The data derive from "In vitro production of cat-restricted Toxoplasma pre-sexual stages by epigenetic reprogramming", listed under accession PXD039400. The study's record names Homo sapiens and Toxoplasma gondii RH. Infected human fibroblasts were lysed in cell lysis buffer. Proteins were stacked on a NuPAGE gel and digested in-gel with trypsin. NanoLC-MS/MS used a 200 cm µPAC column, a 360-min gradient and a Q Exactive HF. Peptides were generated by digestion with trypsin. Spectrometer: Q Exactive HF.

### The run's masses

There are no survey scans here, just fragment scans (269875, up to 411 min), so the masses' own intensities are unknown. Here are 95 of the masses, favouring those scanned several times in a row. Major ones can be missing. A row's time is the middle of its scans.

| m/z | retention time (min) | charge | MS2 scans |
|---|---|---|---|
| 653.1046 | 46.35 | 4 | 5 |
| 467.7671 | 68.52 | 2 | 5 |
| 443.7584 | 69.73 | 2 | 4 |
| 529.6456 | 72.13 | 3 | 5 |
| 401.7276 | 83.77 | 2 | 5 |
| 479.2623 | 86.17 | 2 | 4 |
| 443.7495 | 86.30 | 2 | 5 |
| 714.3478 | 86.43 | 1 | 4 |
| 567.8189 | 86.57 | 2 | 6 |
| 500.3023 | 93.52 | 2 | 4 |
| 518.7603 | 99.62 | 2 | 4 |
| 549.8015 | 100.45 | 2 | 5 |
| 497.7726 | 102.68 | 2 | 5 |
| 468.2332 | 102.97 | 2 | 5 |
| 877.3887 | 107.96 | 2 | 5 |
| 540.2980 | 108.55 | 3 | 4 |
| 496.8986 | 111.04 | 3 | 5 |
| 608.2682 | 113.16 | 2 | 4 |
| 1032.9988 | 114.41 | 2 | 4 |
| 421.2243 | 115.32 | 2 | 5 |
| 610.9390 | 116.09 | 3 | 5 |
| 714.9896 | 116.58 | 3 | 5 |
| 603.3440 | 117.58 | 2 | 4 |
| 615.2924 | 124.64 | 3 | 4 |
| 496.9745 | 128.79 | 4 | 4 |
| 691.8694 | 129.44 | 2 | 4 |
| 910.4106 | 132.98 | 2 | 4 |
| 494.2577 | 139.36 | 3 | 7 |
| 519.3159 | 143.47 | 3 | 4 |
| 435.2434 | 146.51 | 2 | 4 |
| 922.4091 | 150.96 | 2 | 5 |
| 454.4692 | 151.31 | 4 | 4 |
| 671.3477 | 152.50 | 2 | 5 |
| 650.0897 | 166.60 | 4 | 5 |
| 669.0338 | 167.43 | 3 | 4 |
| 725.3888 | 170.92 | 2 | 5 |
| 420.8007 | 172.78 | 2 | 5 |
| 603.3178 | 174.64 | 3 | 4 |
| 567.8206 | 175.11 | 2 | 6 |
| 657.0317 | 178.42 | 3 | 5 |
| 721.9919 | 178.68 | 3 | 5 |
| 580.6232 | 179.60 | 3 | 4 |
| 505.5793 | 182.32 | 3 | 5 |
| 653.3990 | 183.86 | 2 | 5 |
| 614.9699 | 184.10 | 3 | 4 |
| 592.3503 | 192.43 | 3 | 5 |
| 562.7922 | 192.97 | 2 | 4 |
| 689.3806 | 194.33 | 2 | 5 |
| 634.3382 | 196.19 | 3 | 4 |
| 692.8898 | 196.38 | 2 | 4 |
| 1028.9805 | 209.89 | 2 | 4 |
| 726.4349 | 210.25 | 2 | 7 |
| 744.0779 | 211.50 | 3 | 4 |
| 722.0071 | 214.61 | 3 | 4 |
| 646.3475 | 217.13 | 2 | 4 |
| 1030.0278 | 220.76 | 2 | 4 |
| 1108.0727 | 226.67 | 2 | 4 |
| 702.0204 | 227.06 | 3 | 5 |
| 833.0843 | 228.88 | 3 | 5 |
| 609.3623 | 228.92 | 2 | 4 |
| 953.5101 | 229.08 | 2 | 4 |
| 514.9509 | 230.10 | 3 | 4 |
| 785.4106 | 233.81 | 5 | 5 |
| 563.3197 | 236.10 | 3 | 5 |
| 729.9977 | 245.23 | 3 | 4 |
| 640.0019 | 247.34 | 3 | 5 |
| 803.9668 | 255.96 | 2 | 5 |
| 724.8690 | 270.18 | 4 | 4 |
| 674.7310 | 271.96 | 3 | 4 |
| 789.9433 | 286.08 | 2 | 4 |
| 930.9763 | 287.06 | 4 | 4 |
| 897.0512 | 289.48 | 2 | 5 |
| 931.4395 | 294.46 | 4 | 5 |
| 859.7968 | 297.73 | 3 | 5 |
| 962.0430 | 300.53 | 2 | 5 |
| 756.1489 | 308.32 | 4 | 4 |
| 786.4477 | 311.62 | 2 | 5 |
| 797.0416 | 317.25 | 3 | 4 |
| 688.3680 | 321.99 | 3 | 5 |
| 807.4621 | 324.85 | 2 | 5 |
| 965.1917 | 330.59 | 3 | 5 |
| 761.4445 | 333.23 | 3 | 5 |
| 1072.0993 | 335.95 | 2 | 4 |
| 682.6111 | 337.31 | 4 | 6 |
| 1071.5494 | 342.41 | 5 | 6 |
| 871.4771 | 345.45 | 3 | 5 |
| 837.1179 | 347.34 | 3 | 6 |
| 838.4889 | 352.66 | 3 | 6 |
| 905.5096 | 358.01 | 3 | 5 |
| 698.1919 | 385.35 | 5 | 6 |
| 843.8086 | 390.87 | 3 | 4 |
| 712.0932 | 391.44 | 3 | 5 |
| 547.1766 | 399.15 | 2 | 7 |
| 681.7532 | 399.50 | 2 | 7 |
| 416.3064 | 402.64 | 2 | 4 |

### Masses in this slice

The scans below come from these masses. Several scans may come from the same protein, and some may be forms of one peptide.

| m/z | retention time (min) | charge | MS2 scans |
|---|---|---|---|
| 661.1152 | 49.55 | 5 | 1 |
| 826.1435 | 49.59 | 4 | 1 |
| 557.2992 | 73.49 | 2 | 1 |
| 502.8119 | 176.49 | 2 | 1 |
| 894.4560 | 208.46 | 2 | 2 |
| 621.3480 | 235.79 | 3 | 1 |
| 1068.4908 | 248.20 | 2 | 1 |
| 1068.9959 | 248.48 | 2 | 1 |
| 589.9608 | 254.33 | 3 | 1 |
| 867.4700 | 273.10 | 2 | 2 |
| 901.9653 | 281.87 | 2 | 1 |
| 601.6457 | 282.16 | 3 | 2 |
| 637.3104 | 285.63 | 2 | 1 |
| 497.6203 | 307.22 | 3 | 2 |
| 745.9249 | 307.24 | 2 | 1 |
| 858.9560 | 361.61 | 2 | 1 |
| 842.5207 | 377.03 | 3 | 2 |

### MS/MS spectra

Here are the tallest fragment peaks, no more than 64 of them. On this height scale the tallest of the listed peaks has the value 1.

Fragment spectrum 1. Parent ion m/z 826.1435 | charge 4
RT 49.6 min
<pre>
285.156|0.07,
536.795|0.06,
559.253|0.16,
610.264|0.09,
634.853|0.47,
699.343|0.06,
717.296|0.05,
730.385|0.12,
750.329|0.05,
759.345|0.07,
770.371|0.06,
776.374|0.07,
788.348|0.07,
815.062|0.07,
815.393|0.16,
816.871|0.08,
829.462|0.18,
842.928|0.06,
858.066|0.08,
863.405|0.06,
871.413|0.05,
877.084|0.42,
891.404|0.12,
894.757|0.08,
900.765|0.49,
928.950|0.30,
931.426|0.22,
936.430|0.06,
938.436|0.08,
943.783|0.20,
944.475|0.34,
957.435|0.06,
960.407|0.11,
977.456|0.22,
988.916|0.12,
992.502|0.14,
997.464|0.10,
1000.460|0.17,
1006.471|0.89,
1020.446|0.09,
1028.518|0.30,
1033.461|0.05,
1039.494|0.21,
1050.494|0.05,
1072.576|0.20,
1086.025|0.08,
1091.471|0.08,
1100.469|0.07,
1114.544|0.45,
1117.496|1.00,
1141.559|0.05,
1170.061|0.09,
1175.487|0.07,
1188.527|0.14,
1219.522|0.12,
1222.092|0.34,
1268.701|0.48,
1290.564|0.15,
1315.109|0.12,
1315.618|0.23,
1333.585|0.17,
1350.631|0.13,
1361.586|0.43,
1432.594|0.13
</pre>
ID: NAVSTEAGESQGDAKGDETADPVKDVGGRPSEK
Match confidence: 99%
Labelled peaks:
ion	m/z
b3	285.16
y10++	536.80
y12++	634.85
y7	730.39
y24+++	815.06
y24+++ isotope	815.39
y8	829.46
y16++	842.93
b26+++	858.07
b27+++	877.08
y27+++	900.77
y18++	928.95
y28+++	943.78
y9	944.48
y29+++	977.46
y30+++	1006.47
y20++	1028.52
y31+++	1039.49
y10	1072.58
y21++	1086.03
y22++	1114.54
y23-NH3++	1170.06
y24++	1222.09
y12	1268.70
b27++	1315.11
b27++ isotope	1315.62
y27++	1350.63
Apparently also in the isolation window: FRDQPDTAC[+57.0215]AGAAPEDNAQMANK [z=3] - b6 759.35, y7 776.37, y8 891.40, b8 931.43, y9 1020.45, y10 1117.50, y11 1188.53, b11 1219.52, b13 1361.59

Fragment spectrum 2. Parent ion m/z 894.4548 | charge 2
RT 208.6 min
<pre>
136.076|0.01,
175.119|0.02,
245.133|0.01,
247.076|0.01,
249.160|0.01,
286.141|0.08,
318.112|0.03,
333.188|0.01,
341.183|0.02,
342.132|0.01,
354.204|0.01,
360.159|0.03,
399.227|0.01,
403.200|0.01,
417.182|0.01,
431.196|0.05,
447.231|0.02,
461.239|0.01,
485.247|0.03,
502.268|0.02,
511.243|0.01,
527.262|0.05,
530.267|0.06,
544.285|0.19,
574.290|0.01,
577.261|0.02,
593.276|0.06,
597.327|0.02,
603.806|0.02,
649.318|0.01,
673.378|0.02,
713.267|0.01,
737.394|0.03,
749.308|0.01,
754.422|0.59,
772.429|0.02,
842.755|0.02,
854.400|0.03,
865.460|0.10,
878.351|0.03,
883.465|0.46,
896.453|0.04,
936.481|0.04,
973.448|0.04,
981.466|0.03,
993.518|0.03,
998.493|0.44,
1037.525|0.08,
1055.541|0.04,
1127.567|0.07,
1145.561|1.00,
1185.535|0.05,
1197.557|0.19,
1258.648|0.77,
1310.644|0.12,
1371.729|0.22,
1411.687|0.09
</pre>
ID: VADMLLFDEPLPSANR
Match confidence: 99%
Labelled peaks:
ion	m/z
y1	175.12
int. ML	245.13
int. DM	247.08
b3	286.14
int. ADM	318.11
int. DEP	342.13
int. DML	360.16
b4	417.18
int. ADML	431.20
y4	447.23
a5	502.27
y5-NH3	527.26
b5	530.27
y5	544.29
y7-NH3	737.39
y7	754.42
y8-H2O	865.46
y8	883.47
y9-NH3	981.47
y9	998.49
y10	1145.56
y11	1258.65
y12	1371.73

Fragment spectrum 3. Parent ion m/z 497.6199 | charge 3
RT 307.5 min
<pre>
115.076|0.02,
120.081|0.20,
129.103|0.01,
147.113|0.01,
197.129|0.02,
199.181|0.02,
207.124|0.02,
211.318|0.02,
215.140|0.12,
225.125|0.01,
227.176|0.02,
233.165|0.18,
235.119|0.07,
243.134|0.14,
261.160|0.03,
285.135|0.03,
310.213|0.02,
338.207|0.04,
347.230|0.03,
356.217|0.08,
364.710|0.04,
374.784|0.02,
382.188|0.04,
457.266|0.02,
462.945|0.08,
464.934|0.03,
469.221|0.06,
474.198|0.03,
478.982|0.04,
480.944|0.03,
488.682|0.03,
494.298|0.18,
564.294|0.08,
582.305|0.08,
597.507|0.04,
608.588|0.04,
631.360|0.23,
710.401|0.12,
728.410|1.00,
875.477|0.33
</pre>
ID: FLELLFPHFSLK
Match confidence: 99%
Labelled peaks:
ion	m/z
immonium F	120.08
y1-H2O	129.10
y1	147.11
int. LL-CO	199.18
int. PH-CO	207.12
int. LE-CO	215.14
int. LE-H2O	225.13
int. LL	227.18
a2	233.17
int. PH	235.12
int. LE	243.13
b2	261.16
int. HF	285.14
int. LEL-H2O	338.21
y3	347.23
int. LEL	356.22
y6++	364.71
int. FPH	382.19
int. PHFS	469.22
y4	494.30
int. PHFSL	582.31
y5	631.36
y6-H2O	710.40
y6	728.41
y7	875.48

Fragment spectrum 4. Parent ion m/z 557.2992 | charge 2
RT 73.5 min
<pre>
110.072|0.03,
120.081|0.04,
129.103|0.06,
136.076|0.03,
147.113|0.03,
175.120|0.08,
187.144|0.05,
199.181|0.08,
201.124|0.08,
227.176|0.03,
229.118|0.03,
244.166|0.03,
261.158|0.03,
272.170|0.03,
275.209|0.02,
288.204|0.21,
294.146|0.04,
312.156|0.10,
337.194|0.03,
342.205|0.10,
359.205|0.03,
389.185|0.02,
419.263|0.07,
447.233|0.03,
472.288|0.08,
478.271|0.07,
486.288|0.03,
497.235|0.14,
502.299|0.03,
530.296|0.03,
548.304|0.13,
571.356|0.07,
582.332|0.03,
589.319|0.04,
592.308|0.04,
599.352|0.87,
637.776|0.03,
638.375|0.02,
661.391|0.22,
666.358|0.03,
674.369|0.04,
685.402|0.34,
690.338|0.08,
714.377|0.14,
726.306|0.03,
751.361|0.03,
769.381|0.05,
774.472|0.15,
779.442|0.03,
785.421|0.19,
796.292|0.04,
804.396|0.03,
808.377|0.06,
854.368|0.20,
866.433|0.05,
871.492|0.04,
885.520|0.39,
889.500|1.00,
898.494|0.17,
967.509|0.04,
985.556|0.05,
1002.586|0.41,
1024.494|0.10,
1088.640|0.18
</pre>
ID: QSLADPVDLR
Match confidence: 99%
Labelled peaks:
ion	m/z
y1	175.12
y2	288.20
b3-NH3	312.16
b5-H2O	497.24
y4	502.30
y5-NH3	582.33
y5	599.35
y6	714.38
y7	785.42
b8-H2O	808.38
y8	898.49

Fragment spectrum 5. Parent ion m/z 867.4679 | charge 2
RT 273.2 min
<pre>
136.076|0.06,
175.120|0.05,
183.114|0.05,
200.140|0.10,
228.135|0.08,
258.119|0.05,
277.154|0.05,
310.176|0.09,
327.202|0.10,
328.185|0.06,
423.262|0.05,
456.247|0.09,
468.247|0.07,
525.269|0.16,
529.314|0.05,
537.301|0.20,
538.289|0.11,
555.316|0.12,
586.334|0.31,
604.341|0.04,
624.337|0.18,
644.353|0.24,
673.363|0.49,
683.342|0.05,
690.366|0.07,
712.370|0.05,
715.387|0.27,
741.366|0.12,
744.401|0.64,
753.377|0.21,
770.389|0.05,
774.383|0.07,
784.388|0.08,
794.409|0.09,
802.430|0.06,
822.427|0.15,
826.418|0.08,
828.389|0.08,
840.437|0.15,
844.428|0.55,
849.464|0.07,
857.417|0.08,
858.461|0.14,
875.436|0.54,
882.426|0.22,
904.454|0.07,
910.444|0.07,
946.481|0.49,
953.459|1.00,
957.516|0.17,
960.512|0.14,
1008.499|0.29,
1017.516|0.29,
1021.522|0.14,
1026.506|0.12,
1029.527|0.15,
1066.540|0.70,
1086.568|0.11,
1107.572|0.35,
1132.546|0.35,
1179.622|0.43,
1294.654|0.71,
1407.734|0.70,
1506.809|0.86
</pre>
ID: QVVLDLLAEEVGSAYK
Match confidence: 90%
Labelled peaks:
ion	m/z
immonium Y	136.08
a2	200.14
b2	228.14
y2	310.18
b3	327.20
int. VLD	328.19
b4-NH3	423.26
y4	468.25
y5	525.27
b5-H2O	537.30
b5-NH3	538.29
b5	555.32
y6	624.34
y7	753.38
precursor-H2O++	858.46
y8	882.43
y9	953.46
y10	1066.54
y11	1179.62
y12	1294.65
y13	1407.73
y14	1506.81

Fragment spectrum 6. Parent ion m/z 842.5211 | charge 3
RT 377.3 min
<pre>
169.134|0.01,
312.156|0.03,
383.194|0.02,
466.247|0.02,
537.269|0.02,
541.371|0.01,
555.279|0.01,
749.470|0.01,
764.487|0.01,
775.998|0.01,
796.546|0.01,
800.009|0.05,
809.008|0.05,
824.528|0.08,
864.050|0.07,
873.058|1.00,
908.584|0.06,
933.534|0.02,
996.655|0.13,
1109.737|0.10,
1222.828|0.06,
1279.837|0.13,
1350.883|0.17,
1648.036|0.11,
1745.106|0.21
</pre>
ID: IIPVDATAPPTVAGLLSIVRPLIAK
Match confidence: 90%
Labelled peaks:
ion	m/z
int. PVD	312.16
int. PVDA	383.19
y5	541.37
int. PVDATA	555.28
y15++	776.00
y7	796.55
y16++	824.53
y17-H2O++	864.05
y17++	873.06
y18++	908.58
y9	996.66
y10	1109.74
y11	1222.83
y12	1279.84
y13	1350.88
y16	1648.04
y17	1745.11

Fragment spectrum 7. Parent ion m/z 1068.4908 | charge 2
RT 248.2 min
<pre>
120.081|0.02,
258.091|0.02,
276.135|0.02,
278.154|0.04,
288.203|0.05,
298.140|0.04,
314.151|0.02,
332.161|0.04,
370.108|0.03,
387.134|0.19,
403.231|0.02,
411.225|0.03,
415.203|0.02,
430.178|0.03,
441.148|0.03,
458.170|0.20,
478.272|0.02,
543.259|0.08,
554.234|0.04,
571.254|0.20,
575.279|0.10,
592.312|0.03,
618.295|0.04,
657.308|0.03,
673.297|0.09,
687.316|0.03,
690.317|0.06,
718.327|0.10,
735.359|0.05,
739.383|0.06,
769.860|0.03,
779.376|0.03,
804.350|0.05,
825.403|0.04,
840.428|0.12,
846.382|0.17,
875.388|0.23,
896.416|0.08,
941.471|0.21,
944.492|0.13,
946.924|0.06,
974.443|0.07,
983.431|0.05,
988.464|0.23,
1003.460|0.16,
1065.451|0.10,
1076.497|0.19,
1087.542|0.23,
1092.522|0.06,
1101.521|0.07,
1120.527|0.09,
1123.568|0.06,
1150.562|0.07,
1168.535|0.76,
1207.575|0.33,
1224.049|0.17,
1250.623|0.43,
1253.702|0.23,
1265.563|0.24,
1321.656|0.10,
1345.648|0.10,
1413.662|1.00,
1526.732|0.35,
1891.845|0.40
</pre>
ID: GSGC[+57.0215]TFIYYVIANDGDDLR
Match confidence: 99%
Labelled peaks:
ion	m/z
immonium F	120.08
y2	288.20
y3	403.23
y5	575.28
y7	804.35
y8	875.39
y9	988.46
y10	1087.54
y12	1413.66

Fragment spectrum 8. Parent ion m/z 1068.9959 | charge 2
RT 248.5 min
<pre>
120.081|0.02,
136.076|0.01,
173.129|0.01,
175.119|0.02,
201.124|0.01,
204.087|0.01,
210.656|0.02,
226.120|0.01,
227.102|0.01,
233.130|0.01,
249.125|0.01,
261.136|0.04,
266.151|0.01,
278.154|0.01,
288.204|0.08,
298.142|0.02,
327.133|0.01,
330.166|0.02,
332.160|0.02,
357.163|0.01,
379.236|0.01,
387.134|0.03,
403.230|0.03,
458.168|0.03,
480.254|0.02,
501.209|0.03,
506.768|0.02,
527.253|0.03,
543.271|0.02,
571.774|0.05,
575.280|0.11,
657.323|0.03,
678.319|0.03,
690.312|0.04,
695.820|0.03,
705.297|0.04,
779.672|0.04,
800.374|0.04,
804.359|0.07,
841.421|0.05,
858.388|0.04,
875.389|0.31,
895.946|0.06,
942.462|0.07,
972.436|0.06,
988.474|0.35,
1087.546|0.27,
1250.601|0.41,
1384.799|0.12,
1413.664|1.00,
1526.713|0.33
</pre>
ID: GSGC[+57.0215]TFIYYVIANDGDDLR via the M+1 peak
Match confidence: 99%
Labelled peaks:
ion	m/z
immonium F	120.08
immonium Y	136.08
y1	175.12
int. TF	249.13
y2	288.20
int. YY	327.13
y3	403.23
y5	575.28
y6	690.31
b7-H2O	705.30
y7	804.36
y8	875.39
y9	988.47
y10	1087.55
y11	1250.60
y12	1413.66

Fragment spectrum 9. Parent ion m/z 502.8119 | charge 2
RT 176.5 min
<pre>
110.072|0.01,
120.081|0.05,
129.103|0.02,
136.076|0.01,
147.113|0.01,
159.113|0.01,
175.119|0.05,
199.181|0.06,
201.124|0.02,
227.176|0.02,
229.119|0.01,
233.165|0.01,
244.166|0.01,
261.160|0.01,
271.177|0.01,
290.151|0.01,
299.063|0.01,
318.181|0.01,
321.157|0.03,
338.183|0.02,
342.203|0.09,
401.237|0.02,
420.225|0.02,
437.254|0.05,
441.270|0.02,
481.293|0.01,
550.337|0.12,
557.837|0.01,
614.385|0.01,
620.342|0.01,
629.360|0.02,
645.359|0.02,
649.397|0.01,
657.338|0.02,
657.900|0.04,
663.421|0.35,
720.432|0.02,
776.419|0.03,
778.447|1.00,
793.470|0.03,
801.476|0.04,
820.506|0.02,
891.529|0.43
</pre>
ID: ILDLLVYR
Match confidence: 99%
Labelled peaks:
ion	m/z
immonium Y	136.08
y1	175.12
a2	199.18
int. LD-CO	201.12
b2	227.18
int. LD	229.12
y2-NH3	321.16
y2	338.18
b3	342.20
y3-NH3	420.23
y3	437.25
int. DLLV	441.27
y4	550.34
y5	663.42
y6	778.45
y7	891.53

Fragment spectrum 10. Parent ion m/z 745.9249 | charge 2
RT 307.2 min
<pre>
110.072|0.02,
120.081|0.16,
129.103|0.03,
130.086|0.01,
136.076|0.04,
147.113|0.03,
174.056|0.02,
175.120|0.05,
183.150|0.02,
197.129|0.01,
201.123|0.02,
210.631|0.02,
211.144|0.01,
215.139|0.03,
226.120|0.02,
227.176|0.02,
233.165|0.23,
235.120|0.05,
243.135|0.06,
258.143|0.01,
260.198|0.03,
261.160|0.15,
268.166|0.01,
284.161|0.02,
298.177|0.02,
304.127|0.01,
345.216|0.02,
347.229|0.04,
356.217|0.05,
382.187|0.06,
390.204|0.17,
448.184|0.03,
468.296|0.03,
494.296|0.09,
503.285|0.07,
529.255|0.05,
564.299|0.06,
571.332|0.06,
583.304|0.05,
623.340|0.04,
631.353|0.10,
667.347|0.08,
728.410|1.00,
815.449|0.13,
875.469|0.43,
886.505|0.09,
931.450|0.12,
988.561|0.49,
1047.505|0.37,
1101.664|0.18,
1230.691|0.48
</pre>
The same neutral mass as scan 3, in a different charge state and at about the same time. The peaks in common include that scan's b2, y1, y3, y4, y5, y6 and y7.
ID: FLELLFPHFSLK
Match confidence: 99%
Labelled peaks:
ion	m/z
immonium H	110.07
immonium F	120.08
y1-H2O	129.10
y1-NH3	130.09
y1	147.11
int. SL	201.12
int. LE-CO	215.14
int. LL	227.18
a2	233.17
int. PH	235.12
int. LE	243.14
y2	260.20
b2	261.16
y3	347.23
int. LEL	356.22
int. FPH	382.19
b3	390.20
y4	494.30
b4	503.29
int. FPHF	529.26
y5	631.35
y6	728.41
y7	875.47
y8	988.56
y9	1101.66
y10	1230.69

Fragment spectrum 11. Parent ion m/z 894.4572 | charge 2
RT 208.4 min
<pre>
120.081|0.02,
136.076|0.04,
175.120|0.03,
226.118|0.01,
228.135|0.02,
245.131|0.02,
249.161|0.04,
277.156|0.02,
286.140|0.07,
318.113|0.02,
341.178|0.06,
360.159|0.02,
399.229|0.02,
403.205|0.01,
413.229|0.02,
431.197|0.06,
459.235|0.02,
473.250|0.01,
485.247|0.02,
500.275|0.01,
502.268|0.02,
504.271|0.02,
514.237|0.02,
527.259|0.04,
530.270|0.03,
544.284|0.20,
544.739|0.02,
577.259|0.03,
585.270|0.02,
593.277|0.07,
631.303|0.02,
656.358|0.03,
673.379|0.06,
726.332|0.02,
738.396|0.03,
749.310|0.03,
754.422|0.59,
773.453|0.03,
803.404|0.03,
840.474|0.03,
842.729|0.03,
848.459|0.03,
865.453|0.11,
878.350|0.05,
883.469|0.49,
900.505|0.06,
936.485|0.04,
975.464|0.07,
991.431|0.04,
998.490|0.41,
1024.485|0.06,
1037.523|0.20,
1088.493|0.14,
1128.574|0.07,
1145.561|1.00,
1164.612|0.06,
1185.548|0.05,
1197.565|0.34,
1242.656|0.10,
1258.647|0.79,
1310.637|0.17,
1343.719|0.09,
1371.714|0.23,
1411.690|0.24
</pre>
The same precursor as scan 2 and at about the same time. Recurring here: that scan's b5, y1, y5, y7, y8, y9, y10 and y11.
ID: VADMLLFDEPLPSANR
Match confidence: 99%
Labelled peaks:
ion	m/z
immonium F	120.08
y1	175.12
int. ML	245.13
b3	286.14
int. ADM	318.11
int. DML	360.16
int. ADML	431.20
a5	502.27
y5-NH3	527.26
b5	530.27
y5	544.28
y7	754.42
y8-H2O	865.45
y8	883.47
y9	998.49
y10	1145.56
y11	1258.65

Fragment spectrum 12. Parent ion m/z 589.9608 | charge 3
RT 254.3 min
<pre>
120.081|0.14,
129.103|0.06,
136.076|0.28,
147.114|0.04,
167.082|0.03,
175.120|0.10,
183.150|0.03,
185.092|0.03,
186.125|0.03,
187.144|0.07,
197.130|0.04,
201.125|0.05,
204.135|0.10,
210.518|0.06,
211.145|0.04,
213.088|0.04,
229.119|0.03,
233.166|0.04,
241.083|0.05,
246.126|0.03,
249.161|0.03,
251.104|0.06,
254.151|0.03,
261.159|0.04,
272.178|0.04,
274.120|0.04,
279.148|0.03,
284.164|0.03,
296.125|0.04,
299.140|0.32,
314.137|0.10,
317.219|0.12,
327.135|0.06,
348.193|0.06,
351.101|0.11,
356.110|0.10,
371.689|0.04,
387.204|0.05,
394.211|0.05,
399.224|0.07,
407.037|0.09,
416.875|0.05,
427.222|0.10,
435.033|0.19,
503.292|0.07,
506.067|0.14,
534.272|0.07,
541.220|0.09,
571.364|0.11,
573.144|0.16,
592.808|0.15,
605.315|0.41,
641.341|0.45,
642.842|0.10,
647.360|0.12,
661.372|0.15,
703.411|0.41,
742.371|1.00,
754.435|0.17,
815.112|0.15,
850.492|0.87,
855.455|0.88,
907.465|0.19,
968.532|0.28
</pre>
ID: EEDIPSEILHGLMER
Match confidence: 99%
Labelled peaks:
ion	m/z
y1	175.12
b2-H2O	241.08
int. PSE-H2O	296.13
int. PSE	314.14
b3-H2O	356.11
y6++	371.69
int. IPSE	427.22
y10++	592.81
y5	605.32
y11++	641.34
y6	742.37
y7	855.46
y8	968.53

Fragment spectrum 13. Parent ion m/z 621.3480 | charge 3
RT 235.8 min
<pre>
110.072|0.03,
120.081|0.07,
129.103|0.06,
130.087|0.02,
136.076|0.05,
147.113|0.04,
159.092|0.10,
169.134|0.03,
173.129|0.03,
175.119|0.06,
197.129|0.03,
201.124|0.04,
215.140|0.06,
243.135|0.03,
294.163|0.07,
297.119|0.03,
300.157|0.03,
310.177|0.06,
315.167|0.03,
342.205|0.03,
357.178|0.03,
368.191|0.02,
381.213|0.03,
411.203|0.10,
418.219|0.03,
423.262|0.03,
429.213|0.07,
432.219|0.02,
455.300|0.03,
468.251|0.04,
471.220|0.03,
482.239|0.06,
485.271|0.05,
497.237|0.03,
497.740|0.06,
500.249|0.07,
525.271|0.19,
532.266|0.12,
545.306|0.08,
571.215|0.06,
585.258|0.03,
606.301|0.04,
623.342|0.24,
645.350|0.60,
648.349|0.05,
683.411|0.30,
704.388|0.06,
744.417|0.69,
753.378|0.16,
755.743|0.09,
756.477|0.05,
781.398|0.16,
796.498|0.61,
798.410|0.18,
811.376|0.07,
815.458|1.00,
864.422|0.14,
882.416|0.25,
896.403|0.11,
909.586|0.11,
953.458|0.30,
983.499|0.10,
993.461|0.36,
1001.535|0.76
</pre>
Against scan 5, this peptide measures about 128.10 Da heavier. The peaks in common include scan 5's y2, y4, y5, y7, y8 and y9. Moved by the same mass: that scan's b3 to 455.30 (b4 here), b5 to 683.41 (b6 here).
ID: KQVVLDLLAEEVGSAYK
Match confidence: 99%
Labelled peaks:
ion	m/z
y1-H2O	129.10
y1-NH3	130.09
immonium Y	136.08
y1	147.11
y2	310.18
int. VGSA	315.17
b6++	342.21
y7-H2O++	368.19
y3	381.21
b4	455.30
y4	468.25
y5	525.27
b6	683.41
y7	753.38
b7	796.50
y8-H2O	864.42
y8	882.42
b8	909.59
y9	953.46
Apparently also in the isolation window: ELWAVLNGWR [z=2] - y1 175.12, b2 243.14, y3 418.22, b3 429.21, b4 500.25, y4 532.27, y5 645.35, y6 744.42, y7 815.46, y8 1001.54

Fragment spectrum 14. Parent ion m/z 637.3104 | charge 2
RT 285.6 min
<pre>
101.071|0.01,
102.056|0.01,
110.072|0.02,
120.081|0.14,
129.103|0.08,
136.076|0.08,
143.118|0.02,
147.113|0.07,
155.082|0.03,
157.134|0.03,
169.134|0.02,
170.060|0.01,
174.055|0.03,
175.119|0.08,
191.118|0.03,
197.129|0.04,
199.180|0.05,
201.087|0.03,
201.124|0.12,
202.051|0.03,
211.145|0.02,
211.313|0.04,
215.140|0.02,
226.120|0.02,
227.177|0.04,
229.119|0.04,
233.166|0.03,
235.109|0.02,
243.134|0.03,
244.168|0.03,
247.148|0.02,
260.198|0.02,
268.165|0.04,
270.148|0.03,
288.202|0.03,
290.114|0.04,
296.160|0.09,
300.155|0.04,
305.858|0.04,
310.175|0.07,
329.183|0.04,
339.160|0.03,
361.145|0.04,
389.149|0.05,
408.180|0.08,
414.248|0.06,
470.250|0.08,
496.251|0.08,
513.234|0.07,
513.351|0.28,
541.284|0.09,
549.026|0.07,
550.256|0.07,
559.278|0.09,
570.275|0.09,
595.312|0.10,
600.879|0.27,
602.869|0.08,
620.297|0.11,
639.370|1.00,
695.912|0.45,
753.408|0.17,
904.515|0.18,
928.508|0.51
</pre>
ID: unknown

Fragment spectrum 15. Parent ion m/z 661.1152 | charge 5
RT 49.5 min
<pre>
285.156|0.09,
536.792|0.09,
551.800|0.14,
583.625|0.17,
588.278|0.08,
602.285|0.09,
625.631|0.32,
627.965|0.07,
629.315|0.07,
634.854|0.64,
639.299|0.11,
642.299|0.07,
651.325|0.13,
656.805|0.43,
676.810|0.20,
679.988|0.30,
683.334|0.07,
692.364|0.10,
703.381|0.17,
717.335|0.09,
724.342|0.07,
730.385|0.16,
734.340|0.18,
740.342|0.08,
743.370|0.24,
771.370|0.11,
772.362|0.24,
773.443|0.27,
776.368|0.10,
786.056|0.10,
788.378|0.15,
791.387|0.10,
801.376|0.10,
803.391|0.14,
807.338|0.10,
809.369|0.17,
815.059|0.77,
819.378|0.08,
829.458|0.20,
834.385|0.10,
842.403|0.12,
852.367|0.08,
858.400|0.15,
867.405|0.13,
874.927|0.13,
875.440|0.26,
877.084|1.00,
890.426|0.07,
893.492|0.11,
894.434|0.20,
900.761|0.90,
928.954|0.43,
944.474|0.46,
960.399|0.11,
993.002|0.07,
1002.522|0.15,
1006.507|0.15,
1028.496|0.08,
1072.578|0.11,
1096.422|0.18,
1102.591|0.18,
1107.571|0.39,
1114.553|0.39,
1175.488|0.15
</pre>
The same neutral mass as scan 1, in a different charge state and at about the same time. The peaks in common include scan 1's y9, y10, y10++, y12++, y18++, y22++, y24+++ and y27+++.
ID: NAVSTEAGESQGDAKGDETADPVKDVGGRPSEK
Match confidence: 90%
Labelled peaks:
ion	m/z
b3	285.16
y10++	536.79
b6	602.29
y12++	634.85
y13++	692.36
y7	730.39
y22+++	743.37
y23+++	786.06
b17++	809.37
y24+++	815.06
y8	829.46
y26+++	877.08
y27+++	900.76
y18++	928.95
y9	944.47
y19++	993.00
y10	1072.58
y22++	1114.55

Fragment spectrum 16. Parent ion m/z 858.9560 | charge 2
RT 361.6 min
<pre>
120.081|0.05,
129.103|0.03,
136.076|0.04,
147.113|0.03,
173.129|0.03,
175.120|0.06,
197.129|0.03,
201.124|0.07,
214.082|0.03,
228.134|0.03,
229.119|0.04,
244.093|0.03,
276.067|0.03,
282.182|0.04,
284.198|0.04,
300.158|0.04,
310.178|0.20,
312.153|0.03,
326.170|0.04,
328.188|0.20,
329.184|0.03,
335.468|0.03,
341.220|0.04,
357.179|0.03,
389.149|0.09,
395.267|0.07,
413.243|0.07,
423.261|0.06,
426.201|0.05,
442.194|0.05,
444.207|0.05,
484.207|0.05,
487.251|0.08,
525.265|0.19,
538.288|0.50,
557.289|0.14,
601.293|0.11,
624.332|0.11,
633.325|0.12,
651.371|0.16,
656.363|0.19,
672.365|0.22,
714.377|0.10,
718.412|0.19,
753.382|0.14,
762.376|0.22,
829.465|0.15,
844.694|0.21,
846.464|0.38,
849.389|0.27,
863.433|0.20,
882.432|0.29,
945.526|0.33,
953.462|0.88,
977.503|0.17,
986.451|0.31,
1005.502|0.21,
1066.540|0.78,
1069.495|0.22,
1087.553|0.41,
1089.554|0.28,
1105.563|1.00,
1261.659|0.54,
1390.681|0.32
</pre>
Against scan 5, the neutral mass is about 17.02 Da lighter. Shared peaks include that scan's y5, y6, y7, y8, y9 and y10. Shifted by that mass: that scan's b3 to 310.18, b5 to 538.29.
ID: [-17.0265]-QVVLDLLAEEVGSAYK
Match confidence: 99%
Labelled peaks:
ion	m/z
y1-H2O	129.10
immonium Y	136.08
y1	147.11
a3	282.18
b3	310.18
int. VLD	328.19
a4	395.27
int. DLLA	413.24
b4	423.26
y5	525.27
b5	538.29
y6	624.33
b6	651.37
y7	753.38
y8	882.43
y9	953.46
y10	1066.54

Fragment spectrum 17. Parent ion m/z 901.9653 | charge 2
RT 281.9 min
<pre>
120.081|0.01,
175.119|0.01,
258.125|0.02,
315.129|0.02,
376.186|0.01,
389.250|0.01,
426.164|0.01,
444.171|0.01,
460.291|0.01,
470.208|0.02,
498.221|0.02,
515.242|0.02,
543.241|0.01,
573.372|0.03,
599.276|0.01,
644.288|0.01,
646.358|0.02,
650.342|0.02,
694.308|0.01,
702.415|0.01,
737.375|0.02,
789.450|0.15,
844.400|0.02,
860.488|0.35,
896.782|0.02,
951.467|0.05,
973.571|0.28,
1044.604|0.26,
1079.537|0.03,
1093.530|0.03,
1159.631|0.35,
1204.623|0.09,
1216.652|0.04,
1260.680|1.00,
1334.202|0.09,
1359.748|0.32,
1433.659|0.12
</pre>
ID: GAADEVTDALASELATLR
Match confidence: 99%
Labelled peaks:
ion	m/z
y1	175.12
b4	315.13
y3	389.25
b5-H2O	426.16
b5	444.17
y4	460.29
a6	515.24
b6	543.24
y5	573.37
b7	644.29
y6	702.42
y7	789.45
y8	860.49
y9	973.57
y10	1044.60
y11	1159.63
y12	1260.68
y13	1359.75

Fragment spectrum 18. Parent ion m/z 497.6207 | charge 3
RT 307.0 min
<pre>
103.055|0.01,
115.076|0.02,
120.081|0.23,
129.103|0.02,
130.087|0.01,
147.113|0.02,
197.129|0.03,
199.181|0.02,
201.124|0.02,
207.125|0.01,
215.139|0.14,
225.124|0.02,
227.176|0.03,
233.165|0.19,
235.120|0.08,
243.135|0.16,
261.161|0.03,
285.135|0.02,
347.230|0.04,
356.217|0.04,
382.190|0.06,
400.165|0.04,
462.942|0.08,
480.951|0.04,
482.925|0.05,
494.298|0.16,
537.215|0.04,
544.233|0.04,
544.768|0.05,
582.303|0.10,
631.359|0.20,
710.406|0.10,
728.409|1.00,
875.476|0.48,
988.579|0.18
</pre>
Same precursor as scan 3. Shared peaks include that scan's b2, y1, y3, y4, y5, y6 and y7.
ID: FLELLFPHFSLK
Match confidence: 99%
Labelled peaks:
ion	m/z
immonium F	120.08
y1-H2O	129.10
y1-NH3	130.09
y1	147.11
int. LL-CO	199.18
int. SL	201.12
int. PH-CO	207.13
int. LE-CO	215.14
int. LE-H2O	225.12
int. LL	227.18
a2	233.17
int. PH	235.12
int. LE	243.14
b2	261.16
int. HF	285.14
y3	347.23
int. LEL	356.22
int. FPH	382.19
y4	494.30
int. PHFSL	582.30
y5	631.36
y6-H2O	710.41
y6	728.41
y7	875.48

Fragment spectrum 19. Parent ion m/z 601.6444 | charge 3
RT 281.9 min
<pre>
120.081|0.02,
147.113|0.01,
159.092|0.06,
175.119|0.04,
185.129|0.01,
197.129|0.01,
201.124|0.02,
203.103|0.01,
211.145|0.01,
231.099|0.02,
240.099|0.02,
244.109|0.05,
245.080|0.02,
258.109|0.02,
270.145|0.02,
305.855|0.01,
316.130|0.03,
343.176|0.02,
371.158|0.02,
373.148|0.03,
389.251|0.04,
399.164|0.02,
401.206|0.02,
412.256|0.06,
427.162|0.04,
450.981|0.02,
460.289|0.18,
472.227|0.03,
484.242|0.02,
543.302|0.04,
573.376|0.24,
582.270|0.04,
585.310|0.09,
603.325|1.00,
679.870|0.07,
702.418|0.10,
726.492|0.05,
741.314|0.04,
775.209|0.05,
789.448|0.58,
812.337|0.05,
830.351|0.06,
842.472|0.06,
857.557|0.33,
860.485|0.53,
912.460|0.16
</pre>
The same neutral mass as scan 17, in a different charge state and at about the same time. The peaks in common include that scan's y1, y3, y4, y5, y6, y7 and y8.
ID: GAADEVTDALASELATLR
Match confidence: 90%
Labelled peaks:
ion	m/z
y1	175.12
int. AL	185.13
int. VT	201.12
int. DE	245.08
int. AAD	258.11
y3	389.25
int. TDAL	401.21
y4	460.29
y5	573.38
y6	702.42
y7	789.45
b9-H2O	812.34
b9	830.35
y8-H2O	842.47
y8	860.49

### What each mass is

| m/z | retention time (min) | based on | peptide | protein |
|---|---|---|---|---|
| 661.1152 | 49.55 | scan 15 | NAVSTEAGESQGDAKGDETADPVKDVGGRPSEK | THUMP domain-containing protein (A0A0F7V4I0) |
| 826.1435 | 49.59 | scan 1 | NAVSTEAGESQGDAKGDETADPVKDVGGRPSEK | THUMP domain-containing protein (A0A0F7V4I0) |
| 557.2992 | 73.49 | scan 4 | QSLADPVDLR | DIX domain-containing protein (B9QPX8) |
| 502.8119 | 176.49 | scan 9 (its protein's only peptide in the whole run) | ILDLLVYR | Trafficking protein particle complex subunit (B9PH75) (rests on one peptide) |
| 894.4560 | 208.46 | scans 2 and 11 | VADMLLFDEPLPSANR | DIX domain-containing protein (B9QPX8) |
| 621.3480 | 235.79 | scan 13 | KQVVLDLLAEEVGSAYK | THUMP domain-containing protein (A0A0F7V4I0) |
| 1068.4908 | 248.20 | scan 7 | GSGC[+57.0215]TFIYYVIANDGDDLR | DIX domain-containing protein (B9QPX8) |
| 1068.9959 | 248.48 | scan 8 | GSGC[+57.0215]TFIYYVIANDGDDLR via the M+1 peak | DIX domain-containing protein (B9QPX8) |
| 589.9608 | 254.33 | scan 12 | EEDIPSEILHGLMER | THUMP domain-containing protein (A0A0F7V4I0) |
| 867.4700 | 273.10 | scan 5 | QVVLDLLAEEVGSAYK | THUMP domain-containing protein (A0A0F7V4I0) |
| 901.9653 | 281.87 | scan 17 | GAADEVTDALASELATLR | THUMP domain-containing protein (A0A0F7V4I0) |
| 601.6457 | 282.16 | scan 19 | GAADEVTDALASELATLR | THUMP domain-containing protein (A0A0F7V4I0) |
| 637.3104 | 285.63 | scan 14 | unassigned | - |
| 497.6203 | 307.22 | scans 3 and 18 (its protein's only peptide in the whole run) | FLELLFPHFSLK | ROM1 (rests on one peptide) |
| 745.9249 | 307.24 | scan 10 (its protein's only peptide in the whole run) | FLELLFPHFSLK | ROM1 (rests on one peptide) |
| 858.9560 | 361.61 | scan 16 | [-17.0265]-QVVLDLLAEEVGSAYK | THUMP domain-containing protein (A0A0F7V4I0) |
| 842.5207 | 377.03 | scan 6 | IIPVDATAPPTVAGLLSIVRPLIAK | THUMP domain-containing protein (A0A0F7V4I0) |

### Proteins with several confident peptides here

- Scans 1, 5, 6, 12, 13, 15, 16, 17 and 19: 6 peptides of THUMP domain-containing protein (BN1205_021690, A0A0F7V4I0, Toxoplasma gondii). These scans cover residues 73-90, 114-128, 144-168, 214-246 and 279-295 of its 385 residues.
- Scans 2, 4, 7, 8 and 11: 3 peptides of DIX domain-containing protein (BN1205_087420, B9QPX8, Toxoplasma gondii). These scans cover residues 40-58, 169-178 and 230-245 of its 263 residues.